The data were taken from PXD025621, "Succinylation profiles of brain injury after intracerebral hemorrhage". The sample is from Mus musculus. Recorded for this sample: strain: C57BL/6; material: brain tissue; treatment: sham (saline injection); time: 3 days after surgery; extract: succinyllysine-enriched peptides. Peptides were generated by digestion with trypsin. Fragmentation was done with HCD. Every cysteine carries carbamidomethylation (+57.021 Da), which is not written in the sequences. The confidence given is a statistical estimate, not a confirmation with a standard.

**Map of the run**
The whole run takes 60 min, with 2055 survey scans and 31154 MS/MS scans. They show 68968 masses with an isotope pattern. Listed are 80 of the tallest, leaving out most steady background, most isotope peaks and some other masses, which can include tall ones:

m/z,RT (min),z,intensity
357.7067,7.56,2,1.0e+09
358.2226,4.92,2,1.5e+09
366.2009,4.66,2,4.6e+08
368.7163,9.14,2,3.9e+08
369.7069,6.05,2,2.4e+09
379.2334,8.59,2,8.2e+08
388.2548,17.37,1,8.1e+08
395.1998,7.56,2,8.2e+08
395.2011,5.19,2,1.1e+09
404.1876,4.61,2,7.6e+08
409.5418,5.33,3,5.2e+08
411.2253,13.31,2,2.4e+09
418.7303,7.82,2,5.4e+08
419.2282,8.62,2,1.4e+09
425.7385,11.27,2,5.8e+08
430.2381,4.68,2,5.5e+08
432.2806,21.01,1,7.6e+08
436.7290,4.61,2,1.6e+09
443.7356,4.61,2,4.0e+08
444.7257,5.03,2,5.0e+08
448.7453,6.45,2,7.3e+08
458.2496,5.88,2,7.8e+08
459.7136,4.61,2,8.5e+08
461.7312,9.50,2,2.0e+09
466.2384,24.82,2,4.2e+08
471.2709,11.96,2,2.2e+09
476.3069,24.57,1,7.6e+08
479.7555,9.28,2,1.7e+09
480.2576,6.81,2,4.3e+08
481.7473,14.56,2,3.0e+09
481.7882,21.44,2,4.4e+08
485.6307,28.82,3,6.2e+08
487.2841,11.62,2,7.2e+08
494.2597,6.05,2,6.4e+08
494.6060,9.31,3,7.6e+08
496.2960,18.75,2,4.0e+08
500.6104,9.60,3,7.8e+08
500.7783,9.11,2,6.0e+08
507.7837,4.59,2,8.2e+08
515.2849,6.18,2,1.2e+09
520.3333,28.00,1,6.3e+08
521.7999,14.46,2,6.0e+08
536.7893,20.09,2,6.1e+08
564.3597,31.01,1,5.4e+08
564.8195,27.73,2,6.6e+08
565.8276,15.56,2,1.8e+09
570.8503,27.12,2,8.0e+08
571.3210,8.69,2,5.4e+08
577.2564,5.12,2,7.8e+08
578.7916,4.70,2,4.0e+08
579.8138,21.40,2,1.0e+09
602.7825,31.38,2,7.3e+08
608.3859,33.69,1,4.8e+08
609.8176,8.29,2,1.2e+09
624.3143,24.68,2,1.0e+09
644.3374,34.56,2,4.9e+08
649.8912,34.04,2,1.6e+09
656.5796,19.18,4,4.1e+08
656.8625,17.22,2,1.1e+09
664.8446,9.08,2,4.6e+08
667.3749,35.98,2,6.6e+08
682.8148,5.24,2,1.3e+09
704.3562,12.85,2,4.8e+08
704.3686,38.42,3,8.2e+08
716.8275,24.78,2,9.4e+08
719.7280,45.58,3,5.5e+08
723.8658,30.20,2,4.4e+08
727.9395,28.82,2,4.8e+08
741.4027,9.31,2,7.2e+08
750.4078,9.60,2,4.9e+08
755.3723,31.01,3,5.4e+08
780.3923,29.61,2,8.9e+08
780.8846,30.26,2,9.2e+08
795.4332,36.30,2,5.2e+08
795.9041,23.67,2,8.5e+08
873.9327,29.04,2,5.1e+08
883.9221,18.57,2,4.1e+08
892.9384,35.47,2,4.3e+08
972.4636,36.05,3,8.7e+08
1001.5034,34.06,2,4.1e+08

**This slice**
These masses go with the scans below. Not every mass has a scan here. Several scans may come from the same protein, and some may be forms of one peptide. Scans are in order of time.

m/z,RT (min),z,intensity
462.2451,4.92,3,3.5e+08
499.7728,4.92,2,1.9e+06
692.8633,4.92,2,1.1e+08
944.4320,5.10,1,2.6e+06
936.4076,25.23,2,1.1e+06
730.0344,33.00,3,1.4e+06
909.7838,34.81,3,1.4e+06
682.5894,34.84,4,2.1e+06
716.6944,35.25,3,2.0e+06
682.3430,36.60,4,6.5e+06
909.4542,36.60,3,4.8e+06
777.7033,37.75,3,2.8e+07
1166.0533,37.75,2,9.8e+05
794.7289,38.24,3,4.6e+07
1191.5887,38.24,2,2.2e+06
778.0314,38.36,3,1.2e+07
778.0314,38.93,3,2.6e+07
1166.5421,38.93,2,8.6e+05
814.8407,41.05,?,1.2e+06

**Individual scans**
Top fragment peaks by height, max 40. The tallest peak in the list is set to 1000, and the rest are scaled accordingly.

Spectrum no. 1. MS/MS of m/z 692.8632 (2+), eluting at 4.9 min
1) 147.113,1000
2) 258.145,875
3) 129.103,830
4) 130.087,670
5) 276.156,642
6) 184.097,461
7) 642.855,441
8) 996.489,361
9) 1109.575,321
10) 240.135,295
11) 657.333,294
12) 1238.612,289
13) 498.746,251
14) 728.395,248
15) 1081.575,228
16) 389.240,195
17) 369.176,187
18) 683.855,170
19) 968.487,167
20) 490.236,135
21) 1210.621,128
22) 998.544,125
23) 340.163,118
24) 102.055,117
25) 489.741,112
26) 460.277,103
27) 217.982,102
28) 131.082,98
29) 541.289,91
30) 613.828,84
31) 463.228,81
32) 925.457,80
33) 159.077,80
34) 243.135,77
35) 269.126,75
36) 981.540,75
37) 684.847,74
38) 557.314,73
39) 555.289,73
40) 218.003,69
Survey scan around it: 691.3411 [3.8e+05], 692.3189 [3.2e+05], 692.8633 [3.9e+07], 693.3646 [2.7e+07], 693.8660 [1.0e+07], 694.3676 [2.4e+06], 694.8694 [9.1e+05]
Explained peaks:
147.11	y(1)+
276.16	y(2)+
389.24	y(3)+
460.28	y(4)+
728.40	y(7)+
998.54	y(9)+
613.83	y(10)++
159.08	b(2)+
657.33	b(5)+
925.46	b(8)+
463.23	b(8)++
996.49	b(9)+
498.75	b(9)++
1109.58	b(10)+
555.29	b(10)++
1238.61	b(11)+
129.10	y(1)-H2O+
130.09	y(1)-NH3+
258.15	y(2)-H2O+
369.18	b(3)-H2O+
489.74	b(9)-H2O++
490.24	b(9)-NH3++
131.08	a(2)+
968.49	a(9)+
1081.58	a(10)+
1210.62	a(11)+
683.86	precursor-H2O++
243.14	int(LE)
269.13	int(PGN)
340.16	int(PGNA)
102.06	Imm-E
Proposed sequence: GTK(+100.02)NRPGNALEK (prob. 99%)
Source protein: Cytochrome b-c1 complex subunit 1, mitochondrial (Uqcrc1, Q9CZ13)

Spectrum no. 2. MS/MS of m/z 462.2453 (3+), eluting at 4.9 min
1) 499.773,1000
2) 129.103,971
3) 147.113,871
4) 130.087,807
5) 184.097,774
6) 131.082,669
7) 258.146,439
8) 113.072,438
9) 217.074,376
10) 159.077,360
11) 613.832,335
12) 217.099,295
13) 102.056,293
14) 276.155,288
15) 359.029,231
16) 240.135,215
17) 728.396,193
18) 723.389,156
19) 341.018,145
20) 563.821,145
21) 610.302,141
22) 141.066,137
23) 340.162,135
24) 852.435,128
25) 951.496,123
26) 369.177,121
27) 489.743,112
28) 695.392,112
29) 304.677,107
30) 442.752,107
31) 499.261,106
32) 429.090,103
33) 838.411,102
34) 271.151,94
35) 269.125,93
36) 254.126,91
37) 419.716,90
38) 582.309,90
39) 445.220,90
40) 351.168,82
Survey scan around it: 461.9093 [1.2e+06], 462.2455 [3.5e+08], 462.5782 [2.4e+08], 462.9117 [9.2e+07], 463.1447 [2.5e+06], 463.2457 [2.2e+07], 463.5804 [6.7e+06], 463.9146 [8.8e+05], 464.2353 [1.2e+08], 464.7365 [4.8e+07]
Same neutral mass as scan 1, in a different charge state and at about the same time. The peaks in common include that scan's b(2)+, y(1)+, y(2)+, y(7)+ and y(10)++.
Explained peaks:
147.11	y(1)+
276.16	y(2)+
728.40	y(7)+
442.75	y(8)++
499.77	y(9)++
613.83	y(10)++
159.08	b(2)+
129.10	y(1)-H2O+
130.09	y(1)-NH3+
258.15	y(2)-H2O+
141.07	b(2)-H2O+
369.18	b(3)-H2O+
489.74	b(9)-H2O++
131.08	a(2)+
269.13	int(PGN)
271.15	int(NR)
340.16	int(PGNA)
499.26	int(K(+100.02)NR)
102.06	Imm-E
Proposed sequence: GTK(+100.02)NRPGNALEK (prob. 99%)
Source protein: Cytochrome b-c1 complex subunit 1, mitochondrial (Uqcrc1, Q9CZ13)

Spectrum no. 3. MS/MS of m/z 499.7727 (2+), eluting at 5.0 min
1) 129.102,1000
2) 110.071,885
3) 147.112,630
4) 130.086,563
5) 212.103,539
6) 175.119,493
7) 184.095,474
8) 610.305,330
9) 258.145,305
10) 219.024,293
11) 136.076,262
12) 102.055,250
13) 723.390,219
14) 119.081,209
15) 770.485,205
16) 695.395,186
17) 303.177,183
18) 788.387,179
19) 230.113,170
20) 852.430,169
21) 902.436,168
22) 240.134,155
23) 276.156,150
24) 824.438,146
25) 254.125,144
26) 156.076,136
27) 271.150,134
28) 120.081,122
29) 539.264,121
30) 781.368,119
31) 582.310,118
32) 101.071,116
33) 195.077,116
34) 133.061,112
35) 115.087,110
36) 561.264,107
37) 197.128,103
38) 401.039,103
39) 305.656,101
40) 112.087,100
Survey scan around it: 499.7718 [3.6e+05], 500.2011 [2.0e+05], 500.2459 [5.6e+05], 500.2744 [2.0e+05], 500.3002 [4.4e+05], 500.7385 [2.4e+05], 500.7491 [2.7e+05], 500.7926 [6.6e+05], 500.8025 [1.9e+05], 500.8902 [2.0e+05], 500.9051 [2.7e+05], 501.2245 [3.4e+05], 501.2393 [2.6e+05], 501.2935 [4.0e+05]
Relative to scan 1, the neutral mass is about 386.18 Da lighter. The peaks in common include scan 1's y(1)+ and y(2)+. Shifted by that mass, divided by the ion's charge: scan 1's b(5)+ to 271.15 (b(2)+ here), b(8)+ to 539.26 (b(5)+ here), b(9)+ to 610.31 (b(6)+ here), b(9)++ to 305.66 (b(6)++ here), b(10)+ to 723.39 (b(7)+ here).
Explained peaks:
147.11	y(1)+
276.16	y(2)+
271.15	b(2)+
539.26	b(5)+
610.31	b(6)+
305.66	b(6)++
723.39	b(7)+
852.43	b(8)+
129.10	y(1)-H2O+
130.09	y(1)-NH3+
258.15	y(2)-H2O+
254.13	b(2)-NH3+
582.31	a(6)+
695.40	a(7)+
824.44	a(8)+
102.06	Imm-E
112.09	Imm-R-NH3
Proposed sequence: NRPGNALEK (prob. 99%)
Source protein: Cytochrome b-c1 complex subunit 1, mitochondrial (Uqcrc1, Q9CZ13)

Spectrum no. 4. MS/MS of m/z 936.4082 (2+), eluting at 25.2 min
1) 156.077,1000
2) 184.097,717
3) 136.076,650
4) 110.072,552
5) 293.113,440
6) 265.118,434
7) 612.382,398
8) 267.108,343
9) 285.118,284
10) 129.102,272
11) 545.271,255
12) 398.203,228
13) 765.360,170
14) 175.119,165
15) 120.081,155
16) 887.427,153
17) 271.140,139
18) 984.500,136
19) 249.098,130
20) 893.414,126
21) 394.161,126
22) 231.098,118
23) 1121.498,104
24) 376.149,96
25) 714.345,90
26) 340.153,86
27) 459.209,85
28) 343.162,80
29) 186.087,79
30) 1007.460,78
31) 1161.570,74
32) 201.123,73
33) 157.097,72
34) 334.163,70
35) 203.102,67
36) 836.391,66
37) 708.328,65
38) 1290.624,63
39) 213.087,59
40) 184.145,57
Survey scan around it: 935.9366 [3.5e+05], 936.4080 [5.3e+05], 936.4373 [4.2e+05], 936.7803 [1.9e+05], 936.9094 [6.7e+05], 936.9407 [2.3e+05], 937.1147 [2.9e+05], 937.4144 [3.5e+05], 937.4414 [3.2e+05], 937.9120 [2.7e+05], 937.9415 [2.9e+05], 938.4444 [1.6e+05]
Explained peaks:
156.08	y(1)+
285.12	y(2)+
398.20	y(3)+
545.27	y(4)+
708.33	y(5)+
765.36	y(6)+
836.39	y(7)+
893.41	y(8)+
1007.46	y(9)+
1121.50	y(10)+
293.11	b(2)+
394.16	b(3)+
267.11	y(2)-H2O+
376.15	b(3)-H2O+
265.12	a(2)+
186.09	int(GAG)
203.10	int(ET-CO)
213.09	int(ET-H2O)
231.10	int(ET)
343.16	int(K(+100.02)N)
459.21	int(TEK(+100.02))
110.07	Imm-H
120.08	Imm-F
136.08	Imm-Y
Proposed sequence: YETEK(+100.02)NNGAGYFLEH (prob. 90%)
Source protein: Cytochrome b-c1 complex subunit 1, mitochondrial (Uqcrc1, Q9CZ13)

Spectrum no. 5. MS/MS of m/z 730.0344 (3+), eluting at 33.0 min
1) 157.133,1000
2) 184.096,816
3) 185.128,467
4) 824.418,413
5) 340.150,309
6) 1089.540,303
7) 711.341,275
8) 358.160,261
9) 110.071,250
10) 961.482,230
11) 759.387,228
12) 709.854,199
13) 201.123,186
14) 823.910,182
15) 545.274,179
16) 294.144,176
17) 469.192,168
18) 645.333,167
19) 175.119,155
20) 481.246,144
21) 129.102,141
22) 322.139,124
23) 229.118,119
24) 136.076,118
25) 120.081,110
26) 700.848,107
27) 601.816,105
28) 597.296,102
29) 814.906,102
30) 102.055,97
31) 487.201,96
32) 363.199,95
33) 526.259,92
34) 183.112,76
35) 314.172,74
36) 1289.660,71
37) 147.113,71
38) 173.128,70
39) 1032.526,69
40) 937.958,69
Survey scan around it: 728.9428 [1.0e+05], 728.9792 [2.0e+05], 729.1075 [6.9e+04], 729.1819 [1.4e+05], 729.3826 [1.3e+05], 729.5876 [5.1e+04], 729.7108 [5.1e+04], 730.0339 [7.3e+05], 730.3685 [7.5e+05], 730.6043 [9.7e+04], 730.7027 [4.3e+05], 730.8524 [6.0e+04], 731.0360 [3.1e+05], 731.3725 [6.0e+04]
Explained peaks:
175.12	y(1)+
363.20	y(3)+
526.26	y(4)+
597.30	y(5)+
711.34	y(6)+
824.42	y(7)+
961.48	y(8)+
481.25	y(8)++
1032.53	y(9)+
1089.54	y(10)+
545.27	y(10)++
601.82	y(11)++
1289.66	y(12)+
645.33	y(12)++
709.85	y(13)++
759.39	y(14)++
823.91	y(15)++
937.96	y(16)++
185.13	b(2)+
314.17	b(3)+
700.85	y(13)-H2O++
814.91	y(15)-H2O++
157.13	a(2)+
173.13	int(SI-CO)
183.11	int(SI-H2O)
201.12	int(SI)
229.12	int(EV)
322.14	int(AYS)
340.15	int(EK(+100.02)-H2O)
358.16	int(EK(+100.02))
469.19	int(EK(+100.02)E-H2O)
487.20	int(EK(+100.02)E)
102.06	Imm-E
110.07	Imm-H
136.08	Imm-Y
Proposed sequence: ALEK(+100.02)EVESIGAHLNAYSTR (prob. 90%)
Source protein: Cytochrome b-c1 complex subunit 1, mitochondrial (Uqcrc1, Q9CZ13)

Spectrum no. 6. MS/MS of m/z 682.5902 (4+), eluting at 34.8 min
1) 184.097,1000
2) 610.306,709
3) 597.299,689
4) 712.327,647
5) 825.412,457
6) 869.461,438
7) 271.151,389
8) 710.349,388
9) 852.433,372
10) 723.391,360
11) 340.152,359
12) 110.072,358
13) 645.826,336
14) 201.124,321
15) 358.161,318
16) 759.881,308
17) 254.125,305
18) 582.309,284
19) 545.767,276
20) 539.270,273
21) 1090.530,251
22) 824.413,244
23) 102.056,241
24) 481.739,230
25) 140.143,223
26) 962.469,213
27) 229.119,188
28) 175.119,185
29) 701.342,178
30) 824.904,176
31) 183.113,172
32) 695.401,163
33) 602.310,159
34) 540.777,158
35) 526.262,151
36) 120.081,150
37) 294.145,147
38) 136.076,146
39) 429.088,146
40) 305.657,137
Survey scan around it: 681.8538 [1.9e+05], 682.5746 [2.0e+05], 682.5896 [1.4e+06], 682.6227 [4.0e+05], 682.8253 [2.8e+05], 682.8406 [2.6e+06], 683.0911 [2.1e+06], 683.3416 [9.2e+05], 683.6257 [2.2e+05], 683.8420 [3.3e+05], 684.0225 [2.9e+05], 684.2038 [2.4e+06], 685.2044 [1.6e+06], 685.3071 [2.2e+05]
Explained peaks:
175.12	y(1)+
526.26	y(4)+
597.30	y(5)+
712.33	y(6)+
825.41	y(7)+
962.47	y(8)+
481.74	y(8)++
1090.53	y(10)+
545.77	y(10)++
602.31	y(11)++
645.83	y(12)++
710.35	y(13)++
759.88	y(14)++
271.15	b(2)+
539.27	b(5)+
610.31	b(6)+
305.66	b(6)++
723.39	b(7)+
852.43	b(8)+
540.78	b(9)++
701.34	y(13)-H2O++
254.13	b(2)-NH3+
582.31	a(6)+
183.11	int(SI-H2O)
201.12	int(SI)
229.12	int(EV)
340.15	int(EK(+100.02)-H2O)
358.16	int(EK(+100.02))
102.06	Imm-E
110.07	Imm-H
136.08	Imm-Y
Proposed sequence: NRPGNALEK(+100.02)EVESIGAHLN(+0.98)AYSTR (prob. 40%); or none of these (prob. 60%)
Source protein: Cytochrome b-c1 complex subunit 1, mitochondrial (Uqcrc1, Q9CZ13), if the peptide is right

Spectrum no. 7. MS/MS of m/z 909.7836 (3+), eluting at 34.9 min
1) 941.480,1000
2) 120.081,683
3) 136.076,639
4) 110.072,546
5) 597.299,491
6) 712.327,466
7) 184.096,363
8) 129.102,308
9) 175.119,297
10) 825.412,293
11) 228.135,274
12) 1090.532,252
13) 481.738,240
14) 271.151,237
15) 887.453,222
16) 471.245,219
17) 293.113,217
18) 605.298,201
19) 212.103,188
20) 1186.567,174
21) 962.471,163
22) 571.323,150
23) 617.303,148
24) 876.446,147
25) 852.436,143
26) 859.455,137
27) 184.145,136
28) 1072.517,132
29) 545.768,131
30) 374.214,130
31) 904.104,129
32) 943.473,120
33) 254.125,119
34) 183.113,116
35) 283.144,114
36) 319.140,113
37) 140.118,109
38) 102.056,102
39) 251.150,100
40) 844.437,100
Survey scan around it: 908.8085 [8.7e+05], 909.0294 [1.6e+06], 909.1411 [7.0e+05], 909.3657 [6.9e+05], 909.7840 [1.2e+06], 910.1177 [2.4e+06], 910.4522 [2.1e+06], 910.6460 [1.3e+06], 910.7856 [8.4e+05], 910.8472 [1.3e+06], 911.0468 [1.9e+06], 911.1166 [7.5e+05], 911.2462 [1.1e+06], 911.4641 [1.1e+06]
Explained peaks:
175.12	y(1)+
597.30	y(5)+
712.33	y(6)+
825.41	y(7)+
962.47	y(8)+
481.74	y(8)++
1090.53	y(10)+
545.77	y(10)++
271.15	b(2)+
852.44	b(8)+
605.30	b(10)++
1072.52	y(10)-H2O+
254.13	b(2)-NH3+
904.10	precursor-NH3+++
251.15	int(HL)
471.25	int(LEK(+100.02))
102.06	Imm-E
110.07	Imm-H
136.08	Imm-Y
Proposed sequence: NRPGNALEK(+100.02)EVESIGAHLN(+0.98)AYSTR (prob. 40%); or none of these (prob. 60%)
Source protein: Cytochrome b-c1 complex subunit 1, mitochondrial (Uqcrc1, Q9CZ13), if the peptide is right

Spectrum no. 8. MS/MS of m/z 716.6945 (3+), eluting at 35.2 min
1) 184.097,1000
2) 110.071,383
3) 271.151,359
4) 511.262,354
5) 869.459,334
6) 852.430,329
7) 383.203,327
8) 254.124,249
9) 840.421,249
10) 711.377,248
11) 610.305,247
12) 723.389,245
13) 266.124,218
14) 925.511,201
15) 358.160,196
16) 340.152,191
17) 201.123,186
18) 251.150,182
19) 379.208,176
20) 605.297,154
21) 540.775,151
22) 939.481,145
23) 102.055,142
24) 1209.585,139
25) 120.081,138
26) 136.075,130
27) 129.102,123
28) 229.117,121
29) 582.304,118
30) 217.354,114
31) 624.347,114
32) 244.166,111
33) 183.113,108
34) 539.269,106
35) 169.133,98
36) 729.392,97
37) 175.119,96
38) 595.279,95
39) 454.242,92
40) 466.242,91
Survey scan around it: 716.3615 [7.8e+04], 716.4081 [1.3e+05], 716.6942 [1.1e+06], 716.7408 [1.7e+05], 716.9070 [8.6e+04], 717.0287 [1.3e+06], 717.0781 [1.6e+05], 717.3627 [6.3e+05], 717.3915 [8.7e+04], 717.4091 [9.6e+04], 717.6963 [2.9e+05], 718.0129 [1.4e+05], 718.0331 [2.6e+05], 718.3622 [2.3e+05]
Relative to scan 3, the neutral mass is about 1149.53 Da heavier. Recurring here: that scan's b(2)+, b(5)+, b(6)+, b(7)+ and b(8)+.
Explained peaks:
383.20	y(3)+
454.24	y(4)+
511.26	y(5)+
624.35	y(6)+
711.38	y(7)+
840.42	y(8)+
939.48	y(9)+
271.15	b(2)+
539.27	b(5)+
610.31	b(6)+
723.39	b(7)+
852.43	b(8)+
540.78	b(9)++
1209.59	b(10)+
605.30	b(10)++
229.12	y(2)-NH3+
254.12	b(2)-NH3+
183.11	int(SI-H2O)
201.12	int(SI)
251.15	int(HL)
266.12	int(GAH)
340.15	int(EK(+100.02)-H2O)
358.16	int(EK(+100.02))
379.21	int(IGAH)
102.06	Imm-E
110.07	Imm-H
Proposed sequence: NRPGNALEK(+100.02)EVESIGAHLN (prob. 90%)
Source protein: Cytochrome b-c1 complex subunit 1, mitochondrial (Uqcrc1, Q9CZ13)

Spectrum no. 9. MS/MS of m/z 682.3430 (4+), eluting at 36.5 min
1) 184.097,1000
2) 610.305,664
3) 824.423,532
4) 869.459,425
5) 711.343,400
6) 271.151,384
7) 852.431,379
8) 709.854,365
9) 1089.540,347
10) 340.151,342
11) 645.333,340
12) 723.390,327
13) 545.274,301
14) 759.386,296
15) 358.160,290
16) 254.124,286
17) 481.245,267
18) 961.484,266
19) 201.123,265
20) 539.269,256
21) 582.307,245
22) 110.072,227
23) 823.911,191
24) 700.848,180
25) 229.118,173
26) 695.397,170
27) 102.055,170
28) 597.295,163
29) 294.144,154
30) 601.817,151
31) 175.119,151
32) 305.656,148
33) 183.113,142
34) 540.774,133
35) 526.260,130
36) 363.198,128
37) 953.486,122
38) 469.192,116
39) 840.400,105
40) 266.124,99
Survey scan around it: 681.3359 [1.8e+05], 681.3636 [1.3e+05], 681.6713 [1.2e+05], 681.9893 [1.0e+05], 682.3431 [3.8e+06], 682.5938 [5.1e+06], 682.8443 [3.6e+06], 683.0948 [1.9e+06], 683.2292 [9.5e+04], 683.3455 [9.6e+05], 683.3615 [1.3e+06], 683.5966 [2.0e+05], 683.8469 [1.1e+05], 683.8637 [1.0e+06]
Relative to scan 5, this peptide measures about 538.26 Da heavier. Recurring here: scan 5's y(8)++, y(10)+, y(10)++, y(11)++, y(12)++, y(13)++, y(14)++ and y(15)++. Shifted by that mass: that scan's b(2)+ to 723.39 (b(7)+ here), b(3)+ to 852.43 (b(8)+ here).
Explained peaks:
175.12	y(1)+
363.20	y(3)+
526.26	y(4)+
597.30	y(5)+
711.34	y(6)+
824.42	y(7)+
961.48	y(8)+
481.25	y(8)++
1089.54	y(10)+
545.27	y(10)++
601.82	y(11)++
645.33	y(12)++
709.85	y(13)++
759.39	y(14)++
823.91	y(15)++
271.15	b(2)+
539.27	b(5)+
610.31	b(6)+
305.66	b(6)++
723.39	b(7)+
852.43	b(8)+
540.77	b(9)++
700.85	y(13)-H2O++
254.12	b(2)-NH3+
582.31	a(6)+
695.40	a(7)+
183.11	int(SI-H2O)
201.12	int(SI)
229.12	int(EV)
266.12	int(GAH)
340.15	int(EK(+100.02)-H2O)
358.16	int(EK(+100.02))
102.06	Imm-E
110.07	Imm-H
Proposed sequence: NRPGNALEK(+100.02)EVESIGAHLNAYSTR (prob. 99%)
Source protein: Cytochrome b-c1 complex subunit 1, mitochondrial (Uqcrc1, Q9CZ13)

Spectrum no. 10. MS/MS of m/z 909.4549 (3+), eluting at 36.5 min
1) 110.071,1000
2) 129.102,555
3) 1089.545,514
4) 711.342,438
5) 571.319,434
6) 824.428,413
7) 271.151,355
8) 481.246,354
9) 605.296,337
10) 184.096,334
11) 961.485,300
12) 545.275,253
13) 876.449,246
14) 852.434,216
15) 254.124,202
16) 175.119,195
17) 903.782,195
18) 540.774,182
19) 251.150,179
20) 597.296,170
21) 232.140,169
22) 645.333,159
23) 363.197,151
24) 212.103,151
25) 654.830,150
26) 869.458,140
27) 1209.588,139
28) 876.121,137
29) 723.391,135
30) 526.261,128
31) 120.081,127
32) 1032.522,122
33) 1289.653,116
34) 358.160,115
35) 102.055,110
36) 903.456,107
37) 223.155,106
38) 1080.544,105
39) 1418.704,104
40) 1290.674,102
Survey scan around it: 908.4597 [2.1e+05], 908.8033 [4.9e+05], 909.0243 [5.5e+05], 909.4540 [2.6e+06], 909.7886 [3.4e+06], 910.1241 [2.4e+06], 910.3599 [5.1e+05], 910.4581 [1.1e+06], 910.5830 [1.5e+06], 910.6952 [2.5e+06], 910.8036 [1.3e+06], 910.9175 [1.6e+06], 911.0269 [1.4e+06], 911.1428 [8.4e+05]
The same neutral mass as scan 9, at another charge and at about the same time. Shared peaks include scan 9's y(5)+, y(6)+, y(7)+, y(8)+, y(8)++, y(10)+, y(10)++ and y(12)++.
Explained peaks:
175.12	y(1)+
363.20	y(3)+
526.26	y(4)+
597.30	y(5)+
711.34	y(6)+
824.43	y(7)+
961.49	y(8)+
481.25	y(8)++
1032.52	y(9)+
1089.55	y(10)+
545.28	y(10)++
1289.65	y(12)+
645.33	y(12)++
1418.70	y(13)+
271.15	b(2)+
723.39	b(7)+
852.43	b(8)+
1080.54	b(9)+
540.77	b(9)++
1209.59	b(10)+
605.30	b(10)++
654.83	b(11)++
254.12	b(2)-NH3+
903.46	precursor-H2O+++
903.78	precursor-NH3+++
223.16	int(HL-CO)
251.15	int(HL)
358.16	int(EK(+100.02))
102.06	Imm-E
110.07	Imm-H
Proposed sequence: NRPGNALEK(+100.02)EVESIGAHLNAYSTR (prob. 99%)
Source protein: Cytochrome b-c1 complex subunit 1, mitochondrial (Uqcrc1, Q9CZ13)

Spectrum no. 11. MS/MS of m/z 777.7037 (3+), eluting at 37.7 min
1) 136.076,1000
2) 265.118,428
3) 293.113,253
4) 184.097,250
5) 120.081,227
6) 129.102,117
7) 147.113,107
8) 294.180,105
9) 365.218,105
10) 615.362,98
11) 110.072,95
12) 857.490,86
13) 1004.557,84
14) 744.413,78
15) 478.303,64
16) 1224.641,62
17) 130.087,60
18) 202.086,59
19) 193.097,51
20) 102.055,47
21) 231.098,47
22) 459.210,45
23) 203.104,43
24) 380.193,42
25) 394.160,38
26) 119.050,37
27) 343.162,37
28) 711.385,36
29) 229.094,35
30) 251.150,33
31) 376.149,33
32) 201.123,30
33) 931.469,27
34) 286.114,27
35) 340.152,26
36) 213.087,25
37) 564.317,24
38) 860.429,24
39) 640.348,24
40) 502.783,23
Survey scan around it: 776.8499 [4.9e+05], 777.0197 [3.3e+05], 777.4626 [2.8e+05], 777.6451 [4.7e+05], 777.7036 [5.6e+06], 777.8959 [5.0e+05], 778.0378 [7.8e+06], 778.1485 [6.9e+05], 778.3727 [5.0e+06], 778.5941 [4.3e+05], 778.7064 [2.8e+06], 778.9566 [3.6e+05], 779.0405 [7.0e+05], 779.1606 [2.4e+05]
Compared with scan 4, the neutral mass is about 459.29 Da heavier. Recurring here: that scan's b(2)+ and b(3)+. Moved by the same mass: scan 4's y(1)+ to 615.36 (y(5)+ here), y(3)+ to 857.49 (y(7)+ here), y(4)+ to 1004.56 (y(8)+ here), y(6)+ to 1224.64 (y(10)+ here).
Explained peaks:
147.11	y(1)+
294.18	y(2)+
365.22	y(3)+
478.30	y(4)+
615.36	y(5)+
857.49	y(7)+
1004.56	y(8)+
502.78	y(8)++
1224.64	y(10)+
293.11	b(2)+
394.16	b(3)+
129.10	y(1)-H2O+
130.09	y(1)-NH3+
376.15	b(3)-H2O+
265.12	a(2)+
203.10	int(ET-CO)
213.09	int(ET-H2O)
229.09	int(NN)
231.10	int(ET)
251.15	int(HL)
286.11	int(NNG)
343.16	int(K(+100.02)N)
380.19	int(LEH)
459.21	int(TEK(+100.02))
102.06	Imm-E
110.07	Imm-H
120.08	Imm-F
136.08	Imm-Y
Proposed sequence: YETEK(+100.02)NNGAGYFLEHLAFK (prob. 99%)
Source protein: Cytochrome b-c1 complex subunit 1, mitochondrial (Uqcrc1, Q9CZ13)

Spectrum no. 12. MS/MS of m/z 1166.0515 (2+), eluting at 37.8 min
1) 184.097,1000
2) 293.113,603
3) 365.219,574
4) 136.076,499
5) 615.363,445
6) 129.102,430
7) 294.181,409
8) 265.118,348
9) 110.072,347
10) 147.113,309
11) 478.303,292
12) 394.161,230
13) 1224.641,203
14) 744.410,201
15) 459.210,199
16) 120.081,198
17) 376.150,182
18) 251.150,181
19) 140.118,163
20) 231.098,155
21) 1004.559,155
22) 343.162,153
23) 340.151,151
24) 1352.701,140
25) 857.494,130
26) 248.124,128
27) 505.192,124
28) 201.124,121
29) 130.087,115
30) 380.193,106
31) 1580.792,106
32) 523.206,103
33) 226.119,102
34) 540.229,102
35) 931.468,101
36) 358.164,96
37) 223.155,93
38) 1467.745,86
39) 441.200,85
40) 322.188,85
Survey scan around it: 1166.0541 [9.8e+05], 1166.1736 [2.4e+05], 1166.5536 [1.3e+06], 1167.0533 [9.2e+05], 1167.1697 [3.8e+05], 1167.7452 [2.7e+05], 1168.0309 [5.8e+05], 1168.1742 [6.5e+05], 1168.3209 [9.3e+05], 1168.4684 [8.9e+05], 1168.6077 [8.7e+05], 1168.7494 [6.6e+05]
Same neutral mass as scan 11, in a different charge state and at about the same time. Recurring here: scan 11's y(1)+, y(2)+, y(3)+, y(4)+, y(5)+, y(7)+, y(8)+ and y(10)+.
Explained peaks:
147.11	y(1)+
294.18	y(2)+
365.22	y(3)+
478.30	y(4)+
615.36	y(5)+
744.41	y(6)+
857.49	y(7)+
1004.56	y(8)+
1224.64	y(10)+
1352.70	y(12)+
1580.79	y(14)+
293.11	b(2)+
394.16	b(3)+
523.21	b(4)+
129.10	y(1)-H2O+
130.09	y(1)-NH3+
376.15	b(3)-H2O+
505.19	b(4)-H2O+
265.12	a(2)+
223.16	int(HL-CO)
231.10	int(ET)
251.15	int(HL)
322.19	int(HLA)
340.15	int(EK(+100.02)-H2O)
343.16	int(K(+100.02)N)
358.16	int(EK(+100.02))
380.19	int(LEH)
441.20	int(TEK(+100.02)-H2O)
459.21	int(TEK(+100.02))
110.07	Imm-H
120.08	Imm-F
136.08	Imm-Y
Proposed sequence: YETEK(+100.02)NNGAGYFLEHLAFK (prob. 99%)
Source protein: Cytochrome b-c1 complex subunit 1, mitochondrial (Uqcrc1, Q9CZ13)

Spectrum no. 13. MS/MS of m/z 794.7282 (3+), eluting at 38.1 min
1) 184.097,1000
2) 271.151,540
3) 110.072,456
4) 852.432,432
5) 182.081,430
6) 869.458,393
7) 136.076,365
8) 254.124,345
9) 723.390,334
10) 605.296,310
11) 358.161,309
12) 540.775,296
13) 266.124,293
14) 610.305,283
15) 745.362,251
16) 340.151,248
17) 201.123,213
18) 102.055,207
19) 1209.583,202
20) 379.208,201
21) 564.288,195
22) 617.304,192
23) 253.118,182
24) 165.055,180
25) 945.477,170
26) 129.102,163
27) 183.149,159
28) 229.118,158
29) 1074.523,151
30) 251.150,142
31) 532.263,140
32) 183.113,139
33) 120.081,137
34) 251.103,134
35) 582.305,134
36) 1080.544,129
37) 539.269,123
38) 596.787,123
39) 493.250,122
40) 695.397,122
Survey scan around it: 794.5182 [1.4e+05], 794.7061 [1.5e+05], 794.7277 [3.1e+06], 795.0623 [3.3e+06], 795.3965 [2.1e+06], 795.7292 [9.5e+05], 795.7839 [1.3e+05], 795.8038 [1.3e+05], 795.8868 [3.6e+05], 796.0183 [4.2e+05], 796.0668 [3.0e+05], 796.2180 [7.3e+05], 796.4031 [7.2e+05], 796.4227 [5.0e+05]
Against scan 8, the neutral mass is about 234.10 Da heavier. Recurring here: that scan's b(2)+, b(5)+, b(6)+, b(7)+, b(8)+, b(9)++, b(10)+ and b(10)++. Moved by the same mass: scan 8's y(3)+ to 617.30 (y(5)+ here), y(5)+ to 745.36 (y(7)+ here), y(7)+ to 945.48 (y(9)+ here), y(8)+ to 1074.52 (y(10)+ here).
Explained peaks:
182.08	y(1)+
253.12	y(2)+
617.30	y(5)+
745.36	y(7)+
945.48	y(9)+
1074.52	y(10)+
271.15	b(2)+
539.27	b(5)+
610.31	b(6)+
723.39	b(7)+
852.43	b(8)+
1080.54	b(9)+
540.78	b(9)++
1209.58	b(10)+
605.30	b(10)++
254.12	b(2)-NH3+
532.26	b(9)-NH3++
596.79	b(10)-NH3++
695.40	a(7)+
183.11	int(SI-H2O)
201.12	int(SI)
229.12	int(EV)
251.15	int(HL)
266.12	int(GAH)
340.15	int(EK(+100.02)-H2O)
358.16	int(EK(+100.02))
379.21	int(IGAH)
102.06	Imm-E
110.07	Imm-H
136.08	Imm-Y
Proposed sequence: NRPGNALEK(+100.02)EVESIGAHLNAY (prob. 90%)
Source protein: Cytochrome b-c1 complex subunit 1, mitochondrial (Uqcrc1, Q9CZ13)

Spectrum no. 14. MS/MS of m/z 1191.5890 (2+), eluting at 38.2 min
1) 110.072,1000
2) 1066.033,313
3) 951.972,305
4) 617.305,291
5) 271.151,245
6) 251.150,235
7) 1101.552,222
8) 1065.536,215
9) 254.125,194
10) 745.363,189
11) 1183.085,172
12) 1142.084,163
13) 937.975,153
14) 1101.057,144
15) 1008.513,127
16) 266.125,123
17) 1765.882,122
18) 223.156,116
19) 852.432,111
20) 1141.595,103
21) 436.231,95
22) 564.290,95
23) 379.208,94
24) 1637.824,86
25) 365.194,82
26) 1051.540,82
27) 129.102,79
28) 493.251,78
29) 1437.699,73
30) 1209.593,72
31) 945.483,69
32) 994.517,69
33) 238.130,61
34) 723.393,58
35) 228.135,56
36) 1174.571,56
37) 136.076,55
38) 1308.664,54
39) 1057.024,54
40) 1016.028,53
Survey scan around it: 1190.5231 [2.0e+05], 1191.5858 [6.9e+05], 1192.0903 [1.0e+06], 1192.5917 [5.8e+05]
The same neutral mass as scan 13, in a different charge state and at about the same time. Shared peaks include scan 13's b(2)+, b(7)+, b(8)+, b(10)+, y(5)+, y(7)+ and y(9)+.
Explained peaks:
617.31	y(5)+
745.36	y(7)+
945.48	y(9)+
271.15	b(2)+
723.39	b(7)+
852.43	b(8)+
1209.59	b(10)+
1308.66	b(11)+
1437.70	b(12)+
1637.82	b(14)+
1765.88	b(16)+
951.97	b(17)++
1008.51	b(18)++
1065.54	b(19)++
1101.06	b(20)++
254.13	b(2)-NH3+
1057.02	b(19)-NH3++
1183.09	precursor-NH3++
223.16	int(HL-CO)
228.14	int(LN)
251.15	int(HL)
266.13	int(GAH)
365.19	int(HLN)
379.21	int(IGAH)
436.23	int(AHLN)
110.07	Imm-H
136.08	Imm-Y
1066.03	b(19)++ isotope
1101.55	b(20)++ isotope
Proposed sequence: NRPGNALEK(+100.02)EVESIGAHLNAY (prob. 90%)
Source protein: Cytochrome b-c1 complex subunit 1, mitochondrial (Uqcrc1, Q9CZ13)

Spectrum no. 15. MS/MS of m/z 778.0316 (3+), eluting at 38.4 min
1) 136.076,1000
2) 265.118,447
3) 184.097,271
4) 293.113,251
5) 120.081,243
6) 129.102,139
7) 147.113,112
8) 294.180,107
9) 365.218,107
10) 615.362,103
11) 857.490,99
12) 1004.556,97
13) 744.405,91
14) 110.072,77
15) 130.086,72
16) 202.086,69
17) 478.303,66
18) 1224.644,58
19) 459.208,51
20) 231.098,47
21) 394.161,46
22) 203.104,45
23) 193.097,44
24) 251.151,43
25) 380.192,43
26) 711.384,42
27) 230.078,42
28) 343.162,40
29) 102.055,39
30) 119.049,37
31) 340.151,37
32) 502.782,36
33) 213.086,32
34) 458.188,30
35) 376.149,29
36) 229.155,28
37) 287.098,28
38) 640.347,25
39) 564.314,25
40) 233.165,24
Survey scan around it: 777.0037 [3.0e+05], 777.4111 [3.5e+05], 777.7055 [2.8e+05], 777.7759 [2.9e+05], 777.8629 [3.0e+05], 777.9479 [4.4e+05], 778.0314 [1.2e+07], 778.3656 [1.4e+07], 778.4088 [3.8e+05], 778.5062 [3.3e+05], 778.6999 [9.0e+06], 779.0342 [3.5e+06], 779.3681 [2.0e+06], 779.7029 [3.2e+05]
Against scan 11, this peptide measures about 0.98 Da heavier. Shared peaks include scan 11's y(2)+, y(3)+, y(4)+, y(5)+, y(7)+, y(8)+, y(8)++ and y(10)+.
Explained peaks:
147.11	y(1)+
294.18	y(2)+
365.22	y(3)+
478.30	y(4)+
615.36	y(5)+
744.41	y(6)+
857.49	y(7)+
1004.56	y(8)+
502.78	y(8)++
1224.64	y(10)+
293.11	b(2)+
394.16	b(3)+
129.10	y(1)-H2O+
130.09	y(1)-NH3+
376.15	b(3)-H2O+
265.12	a(2)+
203.10	int(ET-CO)
213.09	int(ET-H2O)
230.08	int(NN(+0.98))
231.10	int(ET)
251.15	int(HL)
287.10	int(NN(+0.98)G)
343.16	int(K(+100.02)N)
380.19	int(LEH)
458.19	int(K(+100.02)NN(+0.98))
459.21	int(TEK(+100.02))
102.06	Imm-E
110.07	Imm-H
120.08	Imm-F
136.08	Imm-Y
Proposed sequence: YETEK(+100.02)NN(+0.98)GAGYFLEHLAFK (prob. 75%); or YETEK(+100.02)N(+0.98)NGAGYFLEHLAFK (prob. 15%)
Source protein: Cytochrome b-c1 complex subunit 1, mitochondrial (Uqcrc1, Q9CZ13)

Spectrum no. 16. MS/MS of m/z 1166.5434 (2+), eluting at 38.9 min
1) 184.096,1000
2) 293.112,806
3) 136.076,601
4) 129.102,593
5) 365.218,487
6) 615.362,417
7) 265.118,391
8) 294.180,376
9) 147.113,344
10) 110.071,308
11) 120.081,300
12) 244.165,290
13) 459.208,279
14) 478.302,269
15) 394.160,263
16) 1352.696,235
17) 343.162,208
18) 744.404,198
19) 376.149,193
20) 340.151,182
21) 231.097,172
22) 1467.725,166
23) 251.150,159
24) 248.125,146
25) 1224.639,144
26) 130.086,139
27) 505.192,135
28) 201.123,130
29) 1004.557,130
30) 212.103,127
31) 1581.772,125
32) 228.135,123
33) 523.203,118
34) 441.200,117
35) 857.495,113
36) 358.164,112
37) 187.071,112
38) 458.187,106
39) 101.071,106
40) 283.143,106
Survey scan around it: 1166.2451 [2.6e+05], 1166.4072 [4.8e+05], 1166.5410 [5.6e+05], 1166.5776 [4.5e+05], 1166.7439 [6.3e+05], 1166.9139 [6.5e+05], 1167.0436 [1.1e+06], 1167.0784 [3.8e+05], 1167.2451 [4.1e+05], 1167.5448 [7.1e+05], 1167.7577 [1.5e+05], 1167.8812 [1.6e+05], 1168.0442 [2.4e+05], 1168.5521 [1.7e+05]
Against scan 11, the neutral mass is about 0.98 Da heavier. The peaks in common include that scan's y(1)+, y(2)+, y(3)+, y(4)+, y(5)+, y(7)+, y(8)+ and y(10)+.
Explained peaks:
147.11	y(1)+
294.18	y(2)+
365.22	y(3)+
478.30	y(4)+
615.36	y(5)+
744.40	y(6)+
857.50	y(7)+
1004.56	y(8)+
1224.64	y(10)+
1352.70	y(12)+
1467.73	y(13)+
1581.77	y(14)+
293.11	b(2)+
394.16	b(3)+
523.20	b(4)+
129.10	y(1)-H2O+
130.09	y(1)-NH3+
376.15	b(3)-H2O+
505.19	b(4)-H2O+
265.12	a(2)+
231.10	int(ET)
251.15	int(HL)
343.16	int(K(+100.02)N)
441.20	int(TEK(+100.02)-H2O)
458.19	int(K(+100.02)NN(+0.98))
459.21	int(TEK(+100.02))
110.07	Imm-H
120.08	Imm-F
136.08	Imm-Y
Proposed sequence: YETEK(+100.02)NN(+0.98)GAGYFLEHLAFK (prob. 90%)
Source protein: Cytochrome b-c1 complex subunit 1, mitochondrial (Uqcrc1, Q9CZ13)

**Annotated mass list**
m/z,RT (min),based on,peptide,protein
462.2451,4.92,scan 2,GTK(+100.02)NRPGNALEK,Uqcrc1
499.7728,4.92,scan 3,NRPGNALEK,Uqcrc1
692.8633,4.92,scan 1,GTK(+100.02)NRPGNALEK,Uqcrc1
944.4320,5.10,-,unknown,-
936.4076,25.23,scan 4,YETEK(+100.02)NNGAGYFLEH,Uqcrc1
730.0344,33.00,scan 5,ALEK(+100.02)EVESIGAHLNAYSTR,Uqcrc1
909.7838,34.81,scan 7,NRPGNALEK(+100.02)EVESIGAHLN(+0.98)AYSTR (only a guess),"Uqcrc1, if the peptide is right"
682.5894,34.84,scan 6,NRPGNALEK(+100.02)EVESIGAHLN(+0.98)AYSTR (only a guess),"Uqcrc1, if the peptide is right"
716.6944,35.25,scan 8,NRPGNALEK(+100.02)EVESIGAHLN,Uqcrc1
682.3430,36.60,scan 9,NRPGNALEK(+100.02)EVESIGAHLNAYSTR,Uqcrc1
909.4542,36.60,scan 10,NRPGNALEK(+100.02)EVESIGAHLNAYSTR,Uqcrc1
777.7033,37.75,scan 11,YETEK(+100.02)NNGAGYFLEHLAFK,Uqcrc1
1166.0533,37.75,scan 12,YETEK(+100.02)NNGAGYFLEHLAFK,Uqcrc1
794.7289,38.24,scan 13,NRPGNALEK(+100.02)EVESIGAHLNAY,Uqcrc1
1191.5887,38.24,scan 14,NRPGNALEK(+100.02)EVESIGAHLNAY,Uqcrc1
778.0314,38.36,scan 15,YETEK(+100.02)NN(+0.98)GAGYFLEHLAFK (uncertain),Uqcrc1
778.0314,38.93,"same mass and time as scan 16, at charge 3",YETEK(+100.02)NN(+0.98)GAGYFLEHLAFK,Uqcrc1
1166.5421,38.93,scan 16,YETEK(+100.02)NN(+0.98)GAGYFLEHLAFK,Uqcrc1
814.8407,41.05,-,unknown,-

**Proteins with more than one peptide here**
- Scans 1, 2, 3, 4, 5, 8, 9, 10, 11, 12, 13, 14, 15 and 16: 8 peptides of Cytochrome b-c1 complex subunit 1, mitochondrial (Uqcrc1, Q9CZ13). These scans cover residues 81-126 of its 480 residues. Scans 6 and 7 may belong here too.